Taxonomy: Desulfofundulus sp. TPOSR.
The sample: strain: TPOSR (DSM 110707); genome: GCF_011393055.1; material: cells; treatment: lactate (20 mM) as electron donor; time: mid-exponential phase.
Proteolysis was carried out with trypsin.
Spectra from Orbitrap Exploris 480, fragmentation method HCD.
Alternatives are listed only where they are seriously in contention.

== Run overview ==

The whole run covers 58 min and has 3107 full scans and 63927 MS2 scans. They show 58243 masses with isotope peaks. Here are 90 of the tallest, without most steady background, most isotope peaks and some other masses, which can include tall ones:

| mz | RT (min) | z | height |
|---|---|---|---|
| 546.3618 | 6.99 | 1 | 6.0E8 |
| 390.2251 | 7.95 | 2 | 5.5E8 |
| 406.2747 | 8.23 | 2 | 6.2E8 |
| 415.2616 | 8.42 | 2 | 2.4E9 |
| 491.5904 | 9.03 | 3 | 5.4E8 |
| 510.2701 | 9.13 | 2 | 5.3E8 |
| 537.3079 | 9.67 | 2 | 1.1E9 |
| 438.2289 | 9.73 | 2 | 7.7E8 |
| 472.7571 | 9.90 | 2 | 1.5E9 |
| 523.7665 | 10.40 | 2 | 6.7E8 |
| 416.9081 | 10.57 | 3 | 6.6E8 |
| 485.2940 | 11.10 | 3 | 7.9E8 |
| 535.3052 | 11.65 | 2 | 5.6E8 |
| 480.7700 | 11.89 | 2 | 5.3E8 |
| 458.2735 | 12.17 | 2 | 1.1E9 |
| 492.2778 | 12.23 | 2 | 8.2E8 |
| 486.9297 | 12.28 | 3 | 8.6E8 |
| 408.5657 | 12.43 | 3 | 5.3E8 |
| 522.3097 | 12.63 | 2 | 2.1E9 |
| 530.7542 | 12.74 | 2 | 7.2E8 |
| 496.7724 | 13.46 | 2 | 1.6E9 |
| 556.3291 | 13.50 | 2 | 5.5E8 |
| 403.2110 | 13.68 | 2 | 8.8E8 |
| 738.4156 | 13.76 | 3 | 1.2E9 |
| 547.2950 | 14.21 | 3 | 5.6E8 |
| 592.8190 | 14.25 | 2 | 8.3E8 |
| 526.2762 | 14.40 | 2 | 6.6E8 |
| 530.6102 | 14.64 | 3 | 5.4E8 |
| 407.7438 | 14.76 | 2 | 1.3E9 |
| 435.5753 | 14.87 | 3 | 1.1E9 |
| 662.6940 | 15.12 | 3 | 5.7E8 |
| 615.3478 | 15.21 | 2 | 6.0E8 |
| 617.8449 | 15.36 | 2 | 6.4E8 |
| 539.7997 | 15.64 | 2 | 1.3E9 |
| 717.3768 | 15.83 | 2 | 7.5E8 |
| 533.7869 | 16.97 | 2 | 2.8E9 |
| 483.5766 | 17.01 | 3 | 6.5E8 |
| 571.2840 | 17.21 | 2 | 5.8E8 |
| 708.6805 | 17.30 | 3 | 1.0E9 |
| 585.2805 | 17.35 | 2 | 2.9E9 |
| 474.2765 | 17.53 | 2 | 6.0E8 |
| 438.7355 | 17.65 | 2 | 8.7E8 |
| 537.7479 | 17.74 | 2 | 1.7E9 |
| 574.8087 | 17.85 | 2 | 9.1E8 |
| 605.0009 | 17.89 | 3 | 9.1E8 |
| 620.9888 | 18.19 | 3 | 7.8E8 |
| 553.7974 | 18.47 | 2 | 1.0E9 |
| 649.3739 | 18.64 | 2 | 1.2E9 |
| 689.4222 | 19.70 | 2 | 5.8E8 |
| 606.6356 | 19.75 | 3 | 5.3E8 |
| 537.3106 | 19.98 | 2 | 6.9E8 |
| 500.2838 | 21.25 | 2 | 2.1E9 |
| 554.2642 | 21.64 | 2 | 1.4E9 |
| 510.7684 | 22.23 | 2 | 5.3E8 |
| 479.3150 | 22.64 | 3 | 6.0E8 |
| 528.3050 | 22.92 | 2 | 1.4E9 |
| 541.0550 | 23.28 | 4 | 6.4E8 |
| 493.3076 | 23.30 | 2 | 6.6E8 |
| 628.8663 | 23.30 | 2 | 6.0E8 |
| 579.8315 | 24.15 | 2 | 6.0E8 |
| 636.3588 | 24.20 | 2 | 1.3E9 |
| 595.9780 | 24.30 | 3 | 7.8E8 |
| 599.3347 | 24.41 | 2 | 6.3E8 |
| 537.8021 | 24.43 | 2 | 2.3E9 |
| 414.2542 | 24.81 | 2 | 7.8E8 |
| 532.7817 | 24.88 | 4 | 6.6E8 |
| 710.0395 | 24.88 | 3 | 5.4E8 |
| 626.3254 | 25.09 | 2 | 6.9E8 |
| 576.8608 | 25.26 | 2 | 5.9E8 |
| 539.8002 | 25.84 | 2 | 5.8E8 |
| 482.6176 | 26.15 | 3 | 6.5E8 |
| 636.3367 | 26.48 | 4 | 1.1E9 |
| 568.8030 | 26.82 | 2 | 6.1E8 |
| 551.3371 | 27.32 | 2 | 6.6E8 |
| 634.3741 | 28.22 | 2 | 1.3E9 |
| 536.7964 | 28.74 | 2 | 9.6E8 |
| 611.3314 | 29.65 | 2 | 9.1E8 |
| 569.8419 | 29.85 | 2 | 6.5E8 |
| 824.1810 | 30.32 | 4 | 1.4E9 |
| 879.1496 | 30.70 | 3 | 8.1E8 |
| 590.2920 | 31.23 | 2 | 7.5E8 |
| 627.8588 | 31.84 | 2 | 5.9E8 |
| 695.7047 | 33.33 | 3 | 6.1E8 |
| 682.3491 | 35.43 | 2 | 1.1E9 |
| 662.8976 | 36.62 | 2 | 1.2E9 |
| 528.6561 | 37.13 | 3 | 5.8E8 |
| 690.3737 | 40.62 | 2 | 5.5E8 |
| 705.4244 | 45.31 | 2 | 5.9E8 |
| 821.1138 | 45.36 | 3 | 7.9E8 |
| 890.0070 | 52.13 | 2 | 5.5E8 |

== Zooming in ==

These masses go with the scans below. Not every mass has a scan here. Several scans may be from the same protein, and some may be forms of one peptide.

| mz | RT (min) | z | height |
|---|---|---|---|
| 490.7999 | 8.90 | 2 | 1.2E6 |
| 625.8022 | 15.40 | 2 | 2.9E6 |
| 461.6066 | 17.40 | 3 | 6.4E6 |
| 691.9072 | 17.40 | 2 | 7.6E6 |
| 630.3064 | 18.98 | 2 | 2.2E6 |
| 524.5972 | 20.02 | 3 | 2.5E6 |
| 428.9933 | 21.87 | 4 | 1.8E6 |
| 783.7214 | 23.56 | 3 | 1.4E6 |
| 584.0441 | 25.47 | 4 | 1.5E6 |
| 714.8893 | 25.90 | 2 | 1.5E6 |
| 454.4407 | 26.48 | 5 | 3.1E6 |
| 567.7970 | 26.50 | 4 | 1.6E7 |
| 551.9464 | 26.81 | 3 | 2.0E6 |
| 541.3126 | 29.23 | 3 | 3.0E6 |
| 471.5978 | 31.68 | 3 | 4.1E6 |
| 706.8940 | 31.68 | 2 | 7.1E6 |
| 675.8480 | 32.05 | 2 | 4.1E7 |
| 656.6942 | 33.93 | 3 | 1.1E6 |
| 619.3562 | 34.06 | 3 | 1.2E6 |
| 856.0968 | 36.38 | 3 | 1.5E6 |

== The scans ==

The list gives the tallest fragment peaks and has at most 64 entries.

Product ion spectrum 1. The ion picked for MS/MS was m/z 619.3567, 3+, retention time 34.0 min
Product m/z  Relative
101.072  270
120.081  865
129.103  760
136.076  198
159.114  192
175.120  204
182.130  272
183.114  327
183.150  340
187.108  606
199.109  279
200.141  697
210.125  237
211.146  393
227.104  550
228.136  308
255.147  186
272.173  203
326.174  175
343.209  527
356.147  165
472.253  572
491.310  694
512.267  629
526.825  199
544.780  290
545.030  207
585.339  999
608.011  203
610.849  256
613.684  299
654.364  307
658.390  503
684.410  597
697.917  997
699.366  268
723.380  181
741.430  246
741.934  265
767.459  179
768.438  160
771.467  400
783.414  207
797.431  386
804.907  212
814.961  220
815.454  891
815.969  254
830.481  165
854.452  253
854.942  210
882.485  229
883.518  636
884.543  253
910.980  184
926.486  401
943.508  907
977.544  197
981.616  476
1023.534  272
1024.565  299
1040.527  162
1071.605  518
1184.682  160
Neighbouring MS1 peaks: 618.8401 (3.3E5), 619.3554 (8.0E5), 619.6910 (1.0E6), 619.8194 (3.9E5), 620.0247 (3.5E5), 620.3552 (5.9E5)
Candidate peptides: {"QVFSPIIKQMVIEAPR": "secure, 99%"}
Source protein: Ferredoxin--NADP+ reductase (SAMN02745219_02205, A0A1M6I5J4, Desulfofundulus thermosubterraneus)
Interpreted peaks:
- y5, 585.339
- y12++, 697.917
- y8, 943.508
- y7, 815.454
- immonium F, 120.081
- a2, 200.141
- y6, 684.410
- y4, 472.253
- y3, 343.209
- y9, 1071.605
- y8-NH3, 926.486
- internal PI, 211.146
- y7-H2O, 797.431
- internal PI-CO, 183.150
- b2, 228.136
- b6-H2O, 654.364
- p-NH3+++, 613.684
- a1, 101.072
- y13++ isotope, 741.934
- y13++, 741.430
- b2-H2O, 210.125
- y14++, 814.961
- y1, 175.120
- y2, 272.173
- y2-NH3, 255.147
- b7-H2O, 767.459
- b7-NH3, 768.438
- y10, 1184.682

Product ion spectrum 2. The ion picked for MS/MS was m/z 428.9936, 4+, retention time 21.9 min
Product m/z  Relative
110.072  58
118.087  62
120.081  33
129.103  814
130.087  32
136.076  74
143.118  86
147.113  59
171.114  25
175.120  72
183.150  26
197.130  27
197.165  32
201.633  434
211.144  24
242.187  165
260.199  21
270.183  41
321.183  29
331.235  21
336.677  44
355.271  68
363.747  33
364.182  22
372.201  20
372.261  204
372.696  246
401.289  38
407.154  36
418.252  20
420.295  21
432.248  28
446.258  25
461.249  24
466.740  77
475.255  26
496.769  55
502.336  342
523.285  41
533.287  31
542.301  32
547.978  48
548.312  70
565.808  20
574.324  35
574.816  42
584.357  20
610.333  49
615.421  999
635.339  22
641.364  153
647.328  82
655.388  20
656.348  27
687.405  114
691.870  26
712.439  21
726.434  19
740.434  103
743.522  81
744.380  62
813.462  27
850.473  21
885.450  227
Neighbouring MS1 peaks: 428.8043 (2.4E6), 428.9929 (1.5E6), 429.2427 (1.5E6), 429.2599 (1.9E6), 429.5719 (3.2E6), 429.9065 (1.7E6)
Candidate peptides: {"AGNRLTLHEINYAIK": "probable, 90%"}
Source protein: PhoH-like protein (SAMN02745219_00054, A0A1M6A8M2, Desulfofundulus thermosubterraneus)
Interpreted peaks:
- y1-H2O, 129.103
- immonium Y, 136.076
- y14+++ isotope, 548.312
- y1, 147.113
- immonium H, 110.072
- b9++, 496.769
- b11++, 610.333
- y14+++, 547.978
- y9-NH3++, 542.301
- y1-NH3, 130.087
- b8++, 432.248
- b12++, 691.870
- y2, 260.199
- y7, 850.473
- y3, 331.235
- b7, 726.434
Likely also present: LKITLIR (2+), giving y1 175.120, b2 242.187, b3 355.271, y3 401.289, y4 502.336, y5 615.421, y6 743.522

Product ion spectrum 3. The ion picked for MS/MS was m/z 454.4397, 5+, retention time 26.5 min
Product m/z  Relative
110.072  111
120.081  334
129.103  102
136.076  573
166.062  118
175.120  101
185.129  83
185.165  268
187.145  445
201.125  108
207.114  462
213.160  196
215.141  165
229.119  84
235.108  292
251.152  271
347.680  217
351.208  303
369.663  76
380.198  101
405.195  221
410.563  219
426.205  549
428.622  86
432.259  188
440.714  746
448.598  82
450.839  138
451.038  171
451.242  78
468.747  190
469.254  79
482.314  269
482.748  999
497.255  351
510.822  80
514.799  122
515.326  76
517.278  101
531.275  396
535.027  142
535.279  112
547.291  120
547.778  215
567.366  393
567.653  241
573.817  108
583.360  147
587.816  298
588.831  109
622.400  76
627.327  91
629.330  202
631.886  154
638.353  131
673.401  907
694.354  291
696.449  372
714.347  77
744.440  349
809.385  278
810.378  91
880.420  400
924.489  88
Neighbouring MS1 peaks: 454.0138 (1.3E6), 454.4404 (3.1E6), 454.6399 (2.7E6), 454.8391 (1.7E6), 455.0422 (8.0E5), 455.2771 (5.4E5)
Candidate peptides: {"IHEEGERIPLTIADFDREK": "secure, 99%"}
Source protein: Ferredoxin--NADP+ reductase (SAMN02745219_02205, A0A1M6I5J4, Desulfofundulus thermosubterraneus)
Interpreted peaks:
- b8++, 482.748
- y7++, 440.714
- b7++, 426.205
- internal LT-CO, 187.145
- y7, 880.420
- b9++, 531.275
- y8++, 497.255
- immonium F, 120.081
- b10++, 587.816
- y5, 694.354
- y6, 809.385
- b2, 251.152
- y6++, 405.195
- y5++, 347.680
- y9++, 547.778
- b11-H2O++, 629.330
- y3, 432.259
- p-NH3^5, 451.038
- internal LT, 215.141
- p-H2O^5, 450.839
- y4, 547.291
- immonium H, 110.072
- y1-H2O, 129.103
- b3, 380.198
- internal IA, 185.129
- p-NH3^5 isotope, 451.242

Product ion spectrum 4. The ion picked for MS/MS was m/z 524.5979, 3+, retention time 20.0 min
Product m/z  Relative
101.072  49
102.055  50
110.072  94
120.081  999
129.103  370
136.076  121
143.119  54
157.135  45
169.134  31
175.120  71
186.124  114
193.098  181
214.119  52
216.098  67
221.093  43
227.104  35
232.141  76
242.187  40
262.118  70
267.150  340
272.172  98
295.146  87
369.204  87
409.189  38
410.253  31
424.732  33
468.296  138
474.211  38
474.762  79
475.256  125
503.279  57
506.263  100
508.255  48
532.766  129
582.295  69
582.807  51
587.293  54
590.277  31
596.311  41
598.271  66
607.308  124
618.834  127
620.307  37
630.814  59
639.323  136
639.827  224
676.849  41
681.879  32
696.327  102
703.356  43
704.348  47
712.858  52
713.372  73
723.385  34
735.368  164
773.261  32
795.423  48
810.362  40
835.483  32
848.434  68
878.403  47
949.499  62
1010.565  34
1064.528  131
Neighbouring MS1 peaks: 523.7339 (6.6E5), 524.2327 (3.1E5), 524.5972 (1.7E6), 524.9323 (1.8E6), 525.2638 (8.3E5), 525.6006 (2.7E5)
Candidate peptides: {"GYDPEEGKDIPVPR": "secure, 99%"}
Source protein: a variant or close relative of PAS domain S-box-containing protein/diguanylate cyclase (GGDEF) domain-containing protein (SAMN02745219_02719, A0A1M6JWU6, Desulfofundulus thermosubterraneus)
Interpreted peaks:
- a2, 193.098
- y4, 468.296
- y11++, 618.834
- immonium Y, 136.076
- y3++, 186.124
- y2, 272.172
- y1, 175.120
- immonium E, 102.055
- b2, 221.093
- y9, 1010.565

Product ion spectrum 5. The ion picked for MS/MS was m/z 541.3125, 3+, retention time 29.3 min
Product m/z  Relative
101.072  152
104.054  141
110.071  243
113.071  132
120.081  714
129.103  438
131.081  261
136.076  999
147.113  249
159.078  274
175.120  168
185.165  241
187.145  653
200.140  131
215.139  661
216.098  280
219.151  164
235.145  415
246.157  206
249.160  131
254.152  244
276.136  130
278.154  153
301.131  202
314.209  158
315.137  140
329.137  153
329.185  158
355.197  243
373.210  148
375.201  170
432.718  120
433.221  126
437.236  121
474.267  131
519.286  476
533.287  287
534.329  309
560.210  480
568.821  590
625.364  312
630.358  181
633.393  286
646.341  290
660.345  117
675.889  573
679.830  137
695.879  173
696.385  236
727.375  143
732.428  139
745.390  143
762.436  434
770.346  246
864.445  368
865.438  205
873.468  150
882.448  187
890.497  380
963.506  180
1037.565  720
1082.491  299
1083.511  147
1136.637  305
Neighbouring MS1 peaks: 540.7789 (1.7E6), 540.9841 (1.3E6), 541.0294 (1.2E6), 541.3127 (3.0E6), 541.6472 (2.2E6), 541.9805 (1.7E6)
Candidate peptides: {"GTITIVFQEVGKTTK": "secure, 99%"}
Source protein: Ferredoxin--NADP+ reductase (SAMN02745219_02205, A0A1M6I5J4, Desulfofundulus thermosubterraneus)
Interpreted peaks:
- y9, 1037.565
- immonium F, 120.081
- y10++, 568.821
- y12++, 675.889
- y9++, 519.286
- y1-H2O, 129.103
- y7, 762.436
- y8, 890.497
- y11++, 625.364
- y5, 534.329
- y10, 1136.637
- y6, 633.393
- b2, 159.078
- a2, 131.081
- y1, 147.113
- b3-H2O, 254.152
- b4-H2O, 355.197
- internal VFQ, 375.201
- internal TIV, 314.209
- immonium Q, 101.072
- y8-NH3, 873.468
- b4, 373.210
- b7, 732.428
- y8-NH3++, 437.236

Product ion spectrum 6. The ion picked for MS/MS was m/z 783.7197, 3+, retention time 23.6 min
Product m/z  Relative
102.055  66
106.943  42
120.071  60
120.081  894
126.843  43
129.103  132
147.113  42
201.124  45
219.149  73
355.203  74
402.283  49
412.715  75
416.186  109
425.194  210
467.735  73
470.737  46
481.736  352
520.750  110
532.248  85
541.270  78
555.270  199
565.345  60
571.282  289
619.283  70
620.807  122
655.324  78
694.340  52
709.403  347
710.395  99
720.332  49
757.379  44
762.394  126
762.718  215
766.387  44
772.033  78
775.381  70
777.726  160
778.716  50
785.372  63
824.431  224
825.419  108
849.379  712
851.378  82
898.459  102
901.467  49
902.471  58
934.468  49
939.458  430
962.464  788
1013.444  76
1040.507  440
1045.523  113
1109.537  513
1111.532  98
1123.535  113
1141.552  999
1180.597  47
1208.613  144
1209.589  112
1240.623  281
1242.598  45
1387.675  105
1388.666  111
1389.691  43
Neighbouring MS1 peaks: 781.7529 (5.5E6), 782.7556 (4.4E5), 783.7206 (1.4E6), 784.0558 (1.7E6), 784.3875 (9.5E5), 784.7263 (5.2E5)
Candidate peptides: {"M[+15.9949]REVSSE[+14.0157]LFVTTDDGSYVRK": "uncertain, 55%", "M[+15.9949]RE[+14.0157]VSSELFVTTDDGSYVRK": "outside chance, 15%", "M[+15.9949]R[+14.0157]EVSSELFVTTDDGSYVRK": "outside chance, 10%"}
The doubt is over which residue is modified.
Source protein: Ferredoxin--NADP+ reductase (SAMN02745219_02205, A0A1M6I5J4, Desulfofundulus thermosubterraneus)
Interpreted peaks (top candidate):
- y10, 1141.552
- immonium F, 120.081
- b8, 962.464
- b7, 849.379
- b9, 1109.537
- y9, 1040.507
- y8, 939.458
- b8++, 481.736
- y6, 709.403
- y10++, 571.282
- y11, 1240.623
- y7, 824.431
- b7++, 425.194
- b9++, 555.270
- p-H2O+++, 777.726
- b10, 1208.613
- y1-H2O, 129.103
- y11++, 620.807
- y10-H2O, 1123.535
- y9++, 520.750
- b7-H2O++, 416.186
- y12, 1387.675
- b8-CH4SO, 898.459
- b4, 532.248
- b11++, 655.324
- y7++, 412.715
- y6++, 355.203
- b5, 619.283
- immonium E, 102.055
- y4, 565.345
- y12++, 694.340
- a8, 934.468
- y3, 402.283
- internal VT, 201.124
- y1, 147.113

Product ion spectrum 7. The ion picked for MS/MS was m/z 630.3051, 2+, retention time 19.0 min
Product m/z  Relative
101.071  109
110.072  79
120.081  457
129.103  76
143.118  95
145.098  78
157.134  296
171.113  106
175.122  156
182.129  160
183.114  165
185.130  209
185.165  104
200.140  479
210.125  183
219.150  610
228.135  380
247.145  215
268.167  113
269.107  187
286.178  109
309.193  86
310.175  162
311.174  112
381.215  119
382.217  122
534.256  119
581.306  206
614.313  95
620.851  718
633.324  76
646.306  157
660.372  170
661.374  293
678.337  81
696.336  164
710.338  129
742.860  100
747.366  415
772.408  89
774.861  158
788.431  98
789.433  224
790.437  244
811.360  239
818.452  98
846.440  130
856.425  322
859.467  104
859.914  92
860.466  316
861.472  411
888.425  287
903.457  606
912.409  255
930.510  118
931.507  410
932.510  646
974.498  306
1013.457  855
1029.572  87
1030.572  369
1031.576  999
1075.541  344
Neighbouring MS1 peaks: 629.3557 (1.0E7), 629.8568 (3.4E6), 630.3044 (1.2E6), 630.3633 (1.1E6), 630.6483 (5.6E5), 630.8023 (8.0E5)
Candidate peptides: {"FVTTDDGSYVR": "secure, 99%"}
Source protein: Ferredoxin--NADP+ reductase (SAMN02745219_02205, A0A1M6I5J4, Desulfofundulus thermosubterraneus)
Interpreted peaks:
- y9, 1013.457
- a2, 219.150
- immonium F, 120.081
- y8, 912.409
- y7, 811.360
- b2, 247.145
- y5, 581.306
- y6, 696.336
- y1, 175.122

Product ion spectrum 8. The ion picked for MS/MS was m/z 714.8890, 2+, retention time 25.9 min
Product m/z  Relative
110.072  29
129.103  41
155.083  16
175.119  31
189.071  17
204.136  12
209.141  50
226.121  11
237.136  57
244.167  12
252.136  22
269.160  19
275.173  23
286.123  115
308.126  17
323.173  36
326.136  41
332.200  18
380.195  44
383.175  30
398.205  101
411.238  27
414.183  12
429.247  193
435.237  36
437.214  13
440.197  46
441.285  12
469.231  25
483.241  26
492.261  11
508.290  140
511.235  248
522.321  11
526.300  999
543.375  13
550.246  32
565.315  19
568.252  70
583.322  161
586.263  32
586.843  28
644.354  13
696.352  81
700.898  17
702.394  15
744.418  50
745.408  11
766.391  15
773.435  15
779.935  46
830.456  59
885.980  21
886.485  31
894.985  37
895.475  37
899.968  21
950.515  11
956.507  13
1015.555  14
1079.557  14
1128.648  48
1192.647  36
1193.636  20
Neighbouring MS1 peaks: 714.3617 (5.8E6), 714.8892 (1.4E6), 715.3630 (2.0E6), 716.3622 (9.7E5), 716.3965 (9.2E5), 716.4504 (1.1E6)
Candidate peptides: {"HVIEIAPLAYM[+15.9949]R": "probable, 90%"}
Source protein: PhoH-like protein (SAMN02745219_00054, A0A1M6A8M2, Desulfofundulus thermosubterraneus)
Interpreted peaks:
- b2, 237.136
- a2, 209.141
- y10-CH4SO, 1128.648
- y10, 1192.647
- y1, 175.119
- immonium H, 110.072
- b6++, 332.200
- y6, 766.391
- y6-CH4SO, 702.394
- y7-CH4SO, 773.435
- y9, 1079.557
- y9-CH4SO, 1015.555
- y4-CH4SO, 492.261
- y8, 950.515

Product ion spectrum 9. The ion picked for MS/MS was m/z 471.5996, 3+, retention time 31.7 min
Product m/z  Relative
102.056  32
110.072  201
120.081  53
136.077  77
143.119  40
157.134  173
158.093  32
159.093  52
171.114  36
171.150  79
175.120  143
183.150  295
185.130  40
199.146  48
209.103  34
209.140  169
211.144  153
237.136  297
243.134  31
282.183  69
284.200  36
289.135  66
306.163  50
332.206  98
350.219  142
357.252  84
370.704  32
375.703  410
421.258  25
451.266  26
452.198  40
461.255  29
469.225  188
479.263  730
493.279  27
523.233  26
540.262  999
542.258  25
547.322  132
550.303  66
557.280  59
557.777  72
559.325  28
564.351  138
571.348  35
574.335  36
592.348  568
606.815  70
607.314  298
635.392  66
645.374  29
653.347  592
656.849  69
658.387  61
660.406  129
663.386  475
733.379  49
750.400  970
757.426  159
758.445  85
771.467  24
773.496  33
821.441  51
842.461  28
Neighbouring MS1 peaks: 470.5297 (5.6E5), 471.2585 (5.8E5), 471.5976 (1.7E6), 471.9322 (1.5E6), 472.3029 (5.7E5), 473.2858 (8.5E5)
Compared with scan 8, this peptide measures about 15.99 Da lighter. Recurring here: that scan's b2 and y1. Moved by the same mass: scan 8's y6 to 750.400.
Candidate peptides: {"HVIEIAPLAYMR": "secure, 99%"}
Source protein: PhoH-like protein (SAMN02745219_00054, A0A1M6A8M2, Desulfofundulus thermosubterraneus)
Interpreted peaks:
- y4, 540.262
- y6, 750.400
- b4, 479.263
- y5, 653.347
- b5, 592.348
- b6, 663.386
- y6++, 375.703
- b2, 237.136
- internal PL-CO, 183.150
- immonium H, 110.072
- y3, 469.225
- internal IA-CO, 157.134
- a2, 209.140
- internal PL, 211.144
- y1, 175.120
- b3, 350.219
- a5, 564.351
- b3-H2O, 332.206
- immonium Y, 136.077
- internal IAP, 282.183
- y2-NH3, 289.135
- a6, 635.392
- y7, 821.441
- y2, 306.163
- y6-NH3, 733.379
- y3-NH3, 452.198
- internal IA, 185.130
- b5-H2O, 574.335
- y1-NH3, 158.093
- immonium E, 102.056
- internal IE, 243.134
- b4-H2O, 461.255
- b6-H2O, 645.374
- a4, 451.266
- y4-NH3, 523.233

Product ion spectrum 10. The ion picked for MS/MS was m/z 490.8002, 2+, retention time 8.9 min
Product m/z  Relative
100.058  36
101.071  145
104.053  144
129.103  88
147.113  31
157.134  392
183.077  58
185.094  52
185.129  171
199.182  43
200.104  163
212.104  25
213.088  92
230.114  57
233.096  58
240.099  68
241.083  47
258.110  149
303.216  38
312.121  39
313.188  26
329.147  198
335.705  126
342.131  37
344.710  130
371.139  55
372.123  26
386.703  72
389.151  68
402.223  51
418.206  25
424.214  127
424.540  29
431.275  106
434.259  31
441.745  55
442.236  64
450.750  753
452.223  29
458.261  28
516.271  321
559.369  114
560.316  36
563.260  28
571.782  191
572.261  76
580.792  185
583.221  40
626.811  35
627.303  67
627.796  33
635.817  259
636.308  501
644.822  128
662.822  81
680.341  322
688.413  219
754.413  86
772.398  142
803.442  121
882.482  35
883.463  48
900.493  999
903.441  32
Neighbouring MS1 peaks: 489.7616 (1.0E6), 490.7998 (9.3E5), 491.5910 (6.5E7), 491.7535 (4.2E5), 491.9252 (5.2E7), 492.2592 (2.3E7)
Candidate peptides: {"ILNDKHLK": "probable, 90%"}
Source protein: PAS domain S-box-containing protein/diguanylate cyclase (GGDEF) domain-containing protein (SAMN02745219_02719, A0A1M6JWU6, Desulfofundulus thermosubterraneus)
Interpreted peaks:
- y1-H2O, 129.103
- y6, 754.413
- a2, 199.182
- y7++, 434.259
- y1, 147.113

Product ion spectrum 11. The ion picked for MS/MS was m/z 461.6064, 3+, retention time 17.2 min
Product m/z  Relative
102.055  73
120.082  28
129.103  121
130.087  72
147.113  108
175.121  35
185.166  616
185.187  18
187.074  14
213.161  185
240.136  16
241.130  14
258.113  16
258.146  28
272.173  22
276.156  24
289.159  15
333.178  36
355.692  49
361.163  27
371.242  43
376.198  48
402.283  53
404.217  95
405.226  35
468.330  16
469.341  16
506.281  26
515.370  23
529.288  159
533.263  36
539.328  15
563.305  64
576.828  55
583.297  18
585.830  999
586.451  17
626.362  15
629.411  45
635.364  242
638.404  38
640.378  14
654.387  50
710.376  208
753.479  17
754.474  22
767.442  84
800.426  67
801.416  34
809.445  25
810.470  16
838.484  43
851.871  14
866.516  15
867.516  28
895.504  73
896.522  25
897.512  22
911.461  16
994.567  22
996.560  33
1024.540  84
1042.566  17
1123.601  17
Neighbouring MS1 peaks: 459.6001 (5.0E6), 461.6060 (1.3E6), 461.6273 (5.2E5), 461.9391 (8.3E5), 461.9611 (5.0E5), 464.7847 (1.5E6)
Candidate peptides: {"LVLTRPAVEAGEK": "secure, 99%"}
Source protein: PhoH-like protein (SAMN02745219_00054, A0A1M6A8M2, Desulfofundulus thermosubterraneus)
Interpreted peaks:
- y11++, 585.830
- a2, 185.166
- y12++, 635.364
- b2, 213.161
- y10++, 529.288
- y1-H2O, 129.103
- y1, 147.113
- y4, 404.217
- immonium E, 102.055
- y1-NH3, 130.087
- y8, 800.426
- y11-H2O++, 576.828
- internal LTR, 371.242
- y5, 533.263
- y3, 333.178
- y2-H2O, 258.146
- y2, 276.156
- y12-H2O++, 626.362

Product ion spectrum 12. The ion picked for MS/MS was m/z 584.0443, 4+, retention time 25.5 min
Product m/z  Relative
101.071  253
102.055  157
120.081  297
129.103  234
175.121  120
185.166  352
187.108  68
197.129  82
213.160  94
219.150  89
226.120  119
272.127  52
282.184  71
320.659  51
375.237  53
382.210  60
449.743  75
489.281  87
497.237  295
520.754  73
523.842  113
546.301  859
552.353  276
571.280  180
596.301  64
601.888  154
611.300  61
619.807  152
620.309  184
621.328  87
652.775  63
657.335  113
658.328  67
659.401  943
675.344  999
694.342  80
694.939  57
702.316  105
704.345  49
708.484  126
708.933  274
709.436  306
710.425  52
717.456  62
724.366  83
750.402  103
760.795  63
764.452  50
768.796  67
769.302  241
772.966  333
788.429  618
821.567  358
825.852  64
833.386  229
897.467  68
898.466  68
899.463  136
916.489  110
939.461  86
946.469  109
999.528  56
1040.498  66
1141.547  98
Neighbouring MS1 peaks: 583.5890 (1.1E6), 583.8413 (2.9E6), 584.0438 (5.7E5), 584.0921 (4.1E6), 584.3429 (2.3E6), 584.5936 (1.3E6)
Candidate peptides: {"MRE[+14.0157]VSSELFVTTDDGSYVRK": "outside chance, 20%", "MR[+14.0157]EVSSELFVTTDDGSYVRK": "outside chance, 15%"}
The doubt is over which residue is modified.
Source protein: Ferredoxin--NADP+ reductase (SAMN02745219_02205, A0A1M6I5J4, Desulfofundulus thermosubterraneus), if the peptide is right
Interpreted peaks (top candidate):
- immonium F, 120.081
- y1-H2O, 129.103
- b7, 833.386
- y10++, 571.280
- immonium E, 102.055
- b8, 946.469
- y10, 1141.547
- y8, 939.461
- y12++, 694.342
- y9++, 520.754
- y9, 1040.498
- b6, 704.345

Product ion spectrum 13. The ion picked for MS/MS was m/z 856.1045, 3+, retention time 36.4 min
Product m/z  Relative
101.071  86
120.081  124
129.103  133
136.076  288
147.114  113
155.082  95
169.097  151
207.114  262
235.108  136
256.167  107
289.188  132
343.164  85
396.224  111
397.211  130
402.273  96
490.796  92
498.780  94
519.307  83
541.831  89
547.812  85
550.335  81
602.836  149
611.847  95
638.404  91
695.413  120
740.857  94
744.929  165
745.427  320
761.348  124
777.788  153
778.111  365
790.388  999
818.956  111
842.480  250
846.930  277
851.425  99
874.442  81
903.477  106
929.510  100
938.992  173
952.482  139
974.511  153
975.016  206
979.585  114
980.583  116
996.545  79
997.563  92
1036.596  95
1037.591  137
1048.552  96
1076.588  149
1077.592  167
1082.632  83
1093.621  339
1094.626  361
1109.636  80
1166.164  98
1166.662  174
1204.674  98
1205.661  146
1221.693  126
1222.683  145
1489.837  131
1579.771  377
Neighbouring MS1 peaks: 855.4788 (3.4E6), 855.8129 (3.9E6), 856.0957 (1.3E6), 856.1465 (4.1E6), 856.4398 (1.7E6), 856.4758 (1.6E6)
Candidate peptides: {"IGGDEFAALLPGTDEKTGEDIVYR": "probable, 90%"}
Source protein: PAS domain S-box-containing protein/diguanylate cyclase (GGDEF) domain-containing protein (SAMN02745219_02719, A0A1M6JWU6, Desulfofundulus thermosubterraneus)
Interpreted peaks:
- y14++, 790.388
- y14, 1579.771
- immonium Y, 136.076
- y15++, 846.930
- y18++ isotope, 975.016
- y17++, 938.992
- y18++, 974.511
- y8, 952.482
- b8, 761.348
- immonium F, 120.081
- internal AAL, 256.167
- y16++, 903.477
- y7, 851.425
- b4, 343.164
- y4, 550.335
- b9, 874.442

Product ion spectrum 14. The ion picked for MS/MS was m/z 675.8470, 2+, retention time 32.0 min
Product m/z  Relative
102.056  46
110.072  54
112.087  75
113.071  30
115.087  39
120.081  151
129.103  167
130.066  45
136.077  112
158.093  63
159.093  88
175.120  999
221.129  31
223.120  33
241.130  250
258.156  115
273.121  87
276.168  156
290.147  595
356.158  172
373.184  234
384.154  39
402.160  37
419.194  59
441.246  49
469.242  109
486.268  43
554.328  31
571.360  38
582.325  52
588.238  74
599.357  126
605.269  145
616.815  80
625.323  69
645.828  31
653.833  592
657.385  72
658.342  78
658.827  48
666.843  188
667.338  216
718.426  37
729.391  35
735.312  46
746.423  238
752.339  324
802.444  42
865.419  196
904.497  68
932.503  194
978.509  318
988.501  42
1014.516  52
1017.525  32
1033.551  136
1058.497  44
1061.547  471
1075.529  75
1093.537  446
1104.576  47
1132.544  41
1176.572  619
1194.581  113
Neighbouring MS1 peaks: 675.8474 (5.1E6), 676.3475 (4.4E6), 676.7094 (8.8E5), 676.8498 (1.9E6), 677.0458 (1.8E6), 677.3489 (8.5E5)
Candidate peptides: {"TRDLLFWEDR": "secure, 99%"}
Source protein: Ferredoxin--NADP+ reductase (SAMN02745219_02205, A0A1M6I5J4, Desulfofundulus thermosubterraneus)
Interpreted peaks:
- y1, 175.120
- b9, 1176.572
- y2, 290.147
- b8, 1061.547
- y8, 1093.537
- y5, 752.339
- y7, 978.509
- b2-NH3, 241.130
- b6, 746.423
- b3, 373.184
- p-NH3++, 667.338
- y6, 865.419
- b7, 932.503
- p-H2O++, 666.843
- b3-NH3, 356.158
- immonium F, 120.081
- y4, 605.269
- a8, 1033.551
- b5, 599.357
- b2, 258.156
- b4-NH3, 469.242
- immonium W, 159.093
- y2-NH3, 273.121
- y9-NH3++, 616.815
- y8-H2O, 1075.529
- immonium R-NH3, 112.087
- y4-NH3, 588.238
- y9++, 625.323
- y1-NH3, 158.093
- y3, 419.194
- b5-NH3, 582.325
- immonium E, 102.056
- y5-NH3, 735.312
- b4, 486.268
- a5, 571.360
- a6, 718.426
- y3-NH3, 402.160
- b6-NH3, 729.391

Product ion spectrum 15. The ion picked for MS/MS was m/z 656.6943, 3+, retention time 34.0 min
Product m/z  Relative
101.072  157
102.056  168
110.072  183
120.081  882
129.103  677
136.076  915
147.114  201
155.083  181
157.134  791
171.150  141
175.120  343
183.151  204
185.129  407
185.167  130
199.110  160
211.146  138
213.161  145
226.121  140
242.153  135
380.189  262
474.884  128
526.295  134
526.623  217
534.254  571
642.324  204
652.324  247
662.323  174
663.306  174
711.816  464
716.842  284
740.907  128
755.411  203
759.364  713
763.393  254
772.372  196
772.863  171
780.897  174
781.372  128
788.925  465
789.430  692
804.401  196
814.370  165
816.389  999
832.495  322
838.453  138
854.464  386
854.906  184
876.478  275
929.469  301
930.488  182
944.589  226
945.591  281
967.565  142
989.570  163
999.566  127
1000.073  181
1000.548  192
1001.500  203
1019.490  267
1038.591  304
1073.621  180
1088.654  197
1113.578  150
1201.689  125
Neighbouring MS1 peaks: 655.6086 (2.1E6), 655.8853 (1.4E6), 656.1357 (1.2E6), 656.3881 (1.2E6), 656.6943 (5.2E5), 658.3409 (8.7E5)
Candidate peptides: {"GKDNINLVLAIGPQPMMR isolated at M+1": "secure, 99%"}
Source protein: Ferredoxin--NADP+ reductase (SAMN02745219_02205, A0A1M6I5J4, Desulfofundulus thermosubterraneus)
Interpreted peaks:
- y7, 816.389
- y6, 759.364
- y4, 534.254
- b8, 854.464
- y1, 175.120
- b10, 1038.591
- y8, 929.469
- y6++, 380.189
- b6, 642.324
- b7, 755.411
- y5, 662.323
- immonium Q, 101.072
- y10, 1113.578
- b9, 967.565
- internal AIG, 242.153

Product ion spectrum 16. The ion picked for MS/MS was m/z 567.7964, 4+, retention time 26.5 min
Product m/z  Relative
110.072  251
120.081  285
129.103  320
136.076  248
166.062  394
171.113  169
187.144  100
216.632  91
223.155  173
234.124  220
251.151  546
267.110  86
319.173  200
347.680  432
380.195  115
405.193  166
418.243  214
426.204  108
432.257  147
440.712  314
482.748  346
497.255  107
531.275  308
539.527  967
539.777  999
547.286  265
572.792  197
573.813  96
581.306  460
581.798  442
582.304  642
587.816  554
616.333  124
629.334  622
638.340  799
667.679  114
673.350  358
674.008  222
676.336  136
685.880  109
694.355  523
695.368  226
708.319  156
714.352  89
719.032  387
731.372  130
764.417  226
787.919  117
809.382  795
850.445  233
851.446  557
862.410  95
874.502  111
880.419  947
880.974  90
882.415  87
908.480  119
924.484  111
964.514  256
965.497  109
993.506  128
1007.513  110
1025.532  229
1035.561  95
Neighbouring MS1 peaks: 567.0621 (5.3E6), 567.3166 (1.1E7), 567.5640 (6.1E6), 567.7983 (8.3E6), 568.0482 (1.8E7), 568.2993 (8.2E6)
The same neutral mass as scan 3, in a different charge state and at about the same time. Shared peaks include that scan's y4, y5, y5++, y6, y6++, y7, y7++ and y8++.
Candidate peptides: {"IHEEGERIPLTIADFDREK": "secure, 99%"}
Source protein: Ferredoxin--NADP+ reductase (SAMN02745219_02205, A0A1M6I5J4, Desulfofundulus thermosubterraneus)
Interpreted peaks:
- y18++++ isotope, 539.777
- y18++++, 539.527
- y7, 880.419
- b11++, 638.340
- y6, 809.382
- b11-H2O++, 629.334
- b10++, 587.816
- b2, 251.151
- y5, 694.355
- y5++, 347.680
- y18+++, 719.032
- y17+++, 673.350
- b8++, 482.748
- y1-H2O, 129.103
- y7++, 440.712
- b9++, 531.275
- immonium F, 120.081
- y4, 547.286
- immonium H, 110.072
- a2, 223.155
- y6++, 405.193
- y3, 432.257
- y8, 993.506
- b14++, 787.919
- b3, 380.195
- b12-H2O++, 685.880
- b7++, 426.204
- y8++, 497.255
- y7-H2O, 862.410
- y3++, 216.632
- internal HE, 267.110

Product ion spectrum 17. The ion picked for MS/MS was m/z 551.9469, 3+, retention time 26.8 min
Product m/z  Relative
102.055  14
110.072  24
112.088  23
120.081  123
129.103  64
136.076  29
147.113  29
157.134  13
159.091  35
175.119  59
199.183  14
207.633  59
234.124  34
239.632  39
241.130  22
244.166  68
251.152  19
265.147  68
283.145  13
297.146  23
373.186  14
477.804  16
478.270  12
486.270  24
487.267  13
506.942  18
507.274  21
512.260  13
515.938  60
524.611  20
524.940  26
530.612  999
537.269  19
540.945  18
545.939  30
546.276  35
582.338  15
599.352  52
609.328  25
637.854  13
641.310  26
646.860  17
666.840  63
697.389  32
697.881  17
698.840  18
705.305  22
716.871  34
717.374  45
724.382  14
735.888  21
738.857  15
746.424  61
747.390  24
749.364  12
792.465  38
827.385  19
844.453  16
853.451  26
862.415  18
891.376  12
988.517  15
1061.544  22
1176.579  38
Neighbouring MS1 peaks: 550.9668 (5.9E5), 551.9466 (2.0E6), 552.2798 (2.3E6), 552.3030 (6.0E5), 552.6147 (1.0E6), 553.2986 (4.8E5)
Relative to scan 14, the neutral mass is about 303.14 Da heavier. Recurring here: that scan's b3, b4, b5, b6, b8, b9 and y1.
Candidate peptides: {"TRDLLFWEDRM[+15.9949]R": "secure, 99%"}
Source protein: Ferredoxin--NADP+ reductase (SAMN02745219_02205, A0A1M6I5J4, Desulfofundulus thermosubterraneus)
Interpreted peaks:
- p-CH4SO+++, 530.612
- immonium F, 120.081
- y4-CH4SO++, 265.147
- b10++, 666.840
- b6, 746.424
- y3-CH4SO++, 207.633
- y1, 175.119
- b5, 599.352
- y3++, 239.632
- b9, 1176.579
- immonium W, 159.091
- p-NH3+++, 546.276
- p-H2O+++, 545.939
- b4, 486.270
- y4++, 297.146
- immonium R-NH3, 112.088
- y5-NH3, 705.305
- b2-NH3, 241.130
- b8, 1061.544
- y10++, 698.840
- immonium E, 102.055
- b3, 373.186
- y6-NH3, 891.376

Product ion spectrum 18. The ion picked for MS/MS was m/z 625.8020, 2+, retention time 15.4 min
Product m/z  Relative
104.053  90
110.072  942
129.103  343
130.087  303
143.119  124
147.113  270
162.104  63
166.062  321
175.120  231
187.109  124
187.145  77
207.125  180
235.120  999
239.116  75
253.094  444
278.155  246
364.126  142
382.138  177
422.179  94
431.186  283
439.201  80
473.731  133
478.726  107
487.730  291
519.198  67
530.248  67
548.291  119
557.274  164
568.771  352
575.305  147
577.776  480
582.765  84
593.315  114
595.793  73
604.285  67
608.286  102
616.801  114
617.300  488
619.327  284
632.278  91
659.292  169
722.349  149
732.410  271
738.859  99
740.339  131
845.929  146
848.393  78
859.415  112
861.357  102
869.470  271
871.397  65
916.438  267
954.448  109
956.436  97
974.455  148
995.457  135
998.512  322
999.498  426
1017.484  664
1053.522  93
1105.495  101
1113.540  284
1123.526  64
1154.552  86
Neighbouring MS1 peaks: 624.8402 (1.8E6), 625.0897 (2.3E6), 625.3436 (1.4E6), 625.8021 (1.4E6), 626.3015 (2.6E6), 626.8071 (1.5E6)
Candidate peptides: {"HDEHLALMER": "secure, 99%"}
Source protein: PhoH-like protein (SAMN02745219_00054, A0A1M6A8M2, Desulfofundulus thermosubterraneus)
Interpreted peaks:
- immonium H, 110.072
- b2, 253.094
- y8, 998.512
- y5, 619.327
- y9, 1113.540
- y7, 869.470
- y6, 732.410
- y1, 175.120
- b3, 382.138
- y9++, 557.274
- b3-H2O, 364.126
- y4, 548.291
- p-H2O++, 616.801
- b5, 632.278
- immonium M, 104.053
- b4, 519.198
- a5, 604.285

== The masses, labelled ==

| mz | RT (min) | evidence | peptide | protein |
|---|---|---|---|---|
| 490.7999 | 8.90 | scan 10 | ILNDKHLK | PAS domain S-box-containing protein/diguanylate cyclase (GGDEF) domain-containing protein (A0A1M6JWU6) |
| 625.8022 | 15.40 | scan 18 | HDEHLALMER | PhoH-like protein (A0A1M6A8M2) |
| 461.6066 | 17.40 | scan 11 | LVLTRPAVEAGEK | PhoH-like protein (A0A1M6A8M2) |
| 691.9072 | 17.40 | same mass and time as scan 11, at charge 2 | LVLTRPAVEAGEK | PhoH-like protein (A0A1M6A8M2) |
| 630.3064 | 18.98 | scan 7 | FVTTDDGSYVR | Ferredoxin--NADP+ reductase (A0A1M6I5J4) |
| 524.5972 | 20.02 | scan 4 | GYDPEEGKDIPVPR | a variant or close relative of PAS domain S-box-containing protein/diguanylate cyclase (GGDEF) domain-containing protein (A0A1M6JWU6) |
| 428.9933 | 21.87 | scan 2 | AGNRLTLHEINYAIK | PhoH-like protein (A0A1M6A8M2) |
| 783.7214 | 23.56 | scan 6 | M[+15.9949]REVSSE[+14.0157]LFVTTDDGSYVRK (site uncertain) | Ferredoxin--NADP+ reductase (A0A1M6I5J4) |
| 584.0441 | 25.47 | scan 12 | MRE[+14.0157]VSSELFVTTDDGSYVRK (only a guess) | Ferredoxin--NADP+ reductase (A0A1M6I5J4), if the peptide is right |
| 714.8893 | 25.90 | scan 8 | HVIEIAPLAYM[+15.9949]R | PhoH-like protein (A0A1M6A8M2) |
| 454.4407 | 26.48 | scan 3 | IHEEGERIPLTIADFDREK | Ferredoxin--NADP+ reductase (A0A1M6I5J4) |
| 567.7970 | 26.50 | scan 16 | IHEEGERIPLTIADFDREK | Ferredoxin--NADP+ reductase (A0A1M6I5J4) |
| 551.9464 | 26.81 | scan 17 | TRDLLFWEDRM[+15.9949]R | Ferredoxin--NADP+ reductase (A0A1M6I5J4) |
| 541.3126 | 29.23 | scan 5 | GTITIVFQEVGKTTK | Ferredoxin--NADP+ reductase (A0A1M6I5J4) |
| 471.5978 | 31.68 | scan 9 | HVIEIAPLAYMR | PhoH-like protein (A0A1M6A8M2) |
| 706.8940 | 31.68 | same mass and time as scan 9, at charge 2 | HVIEIAPLAYMR | PhoH-like protein (A0A1M6A8M2) |
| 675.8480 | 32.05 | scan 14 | TRDLLFWEDR | Ferredoxin--NADP+ reductase (A0A1M6I5J4) |
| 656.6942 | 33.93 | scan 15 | GKDNINLVLAIGPQPMMR isolated at M+1 | Ferredoxin--NADP+ reductase (A0A1M6I5J4) |
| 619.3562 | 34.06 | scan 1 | QVFSPIIKQMVIEAPR | Ferredoxin--NADP+ reductase (A0A1M6I5J4) |
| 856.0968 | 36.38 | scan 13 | IGGDEFAALLPGTDEKTGEDIVYR | PAS domain S-box-containing protein/diguanylate cyclase (GGDEF) domain-containing protein (A0A1M6JWU6) |

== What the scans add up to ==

- Scans 1, 3, 5, 6, 7, 14, 15, 16 and 17: 8 peptides of Ferredoxin--NADP+ reductase (SAMN02745219_02205, A0A1M6I5J4, Desulfofundulus thermosubterraneus). These scans cover residues 8-23, 38-71, 135-164 and 179-196 of its 283 residues. Scan 12 may belong here too.
- Scans 2, 8, 9, 11 and 18: 4 peptides of PhoH-like protein (SAMN02745219_00054, A0A1M6A8M2, Desulfofundulus thermosubterraneus). These scans cover residues 24-33, 71-85, 162-174 and 213-224 of its 318 residues.
- Scans 4, 10 and 13: 3 peptides of PAS domain S-box-containing protein/diguanylate cyclase (GGDEF) domain-containing protein (SAMN02745219_02719, A0A1M6JWU6, Desulfofundulus thermosubterraneus) or of its close relatives.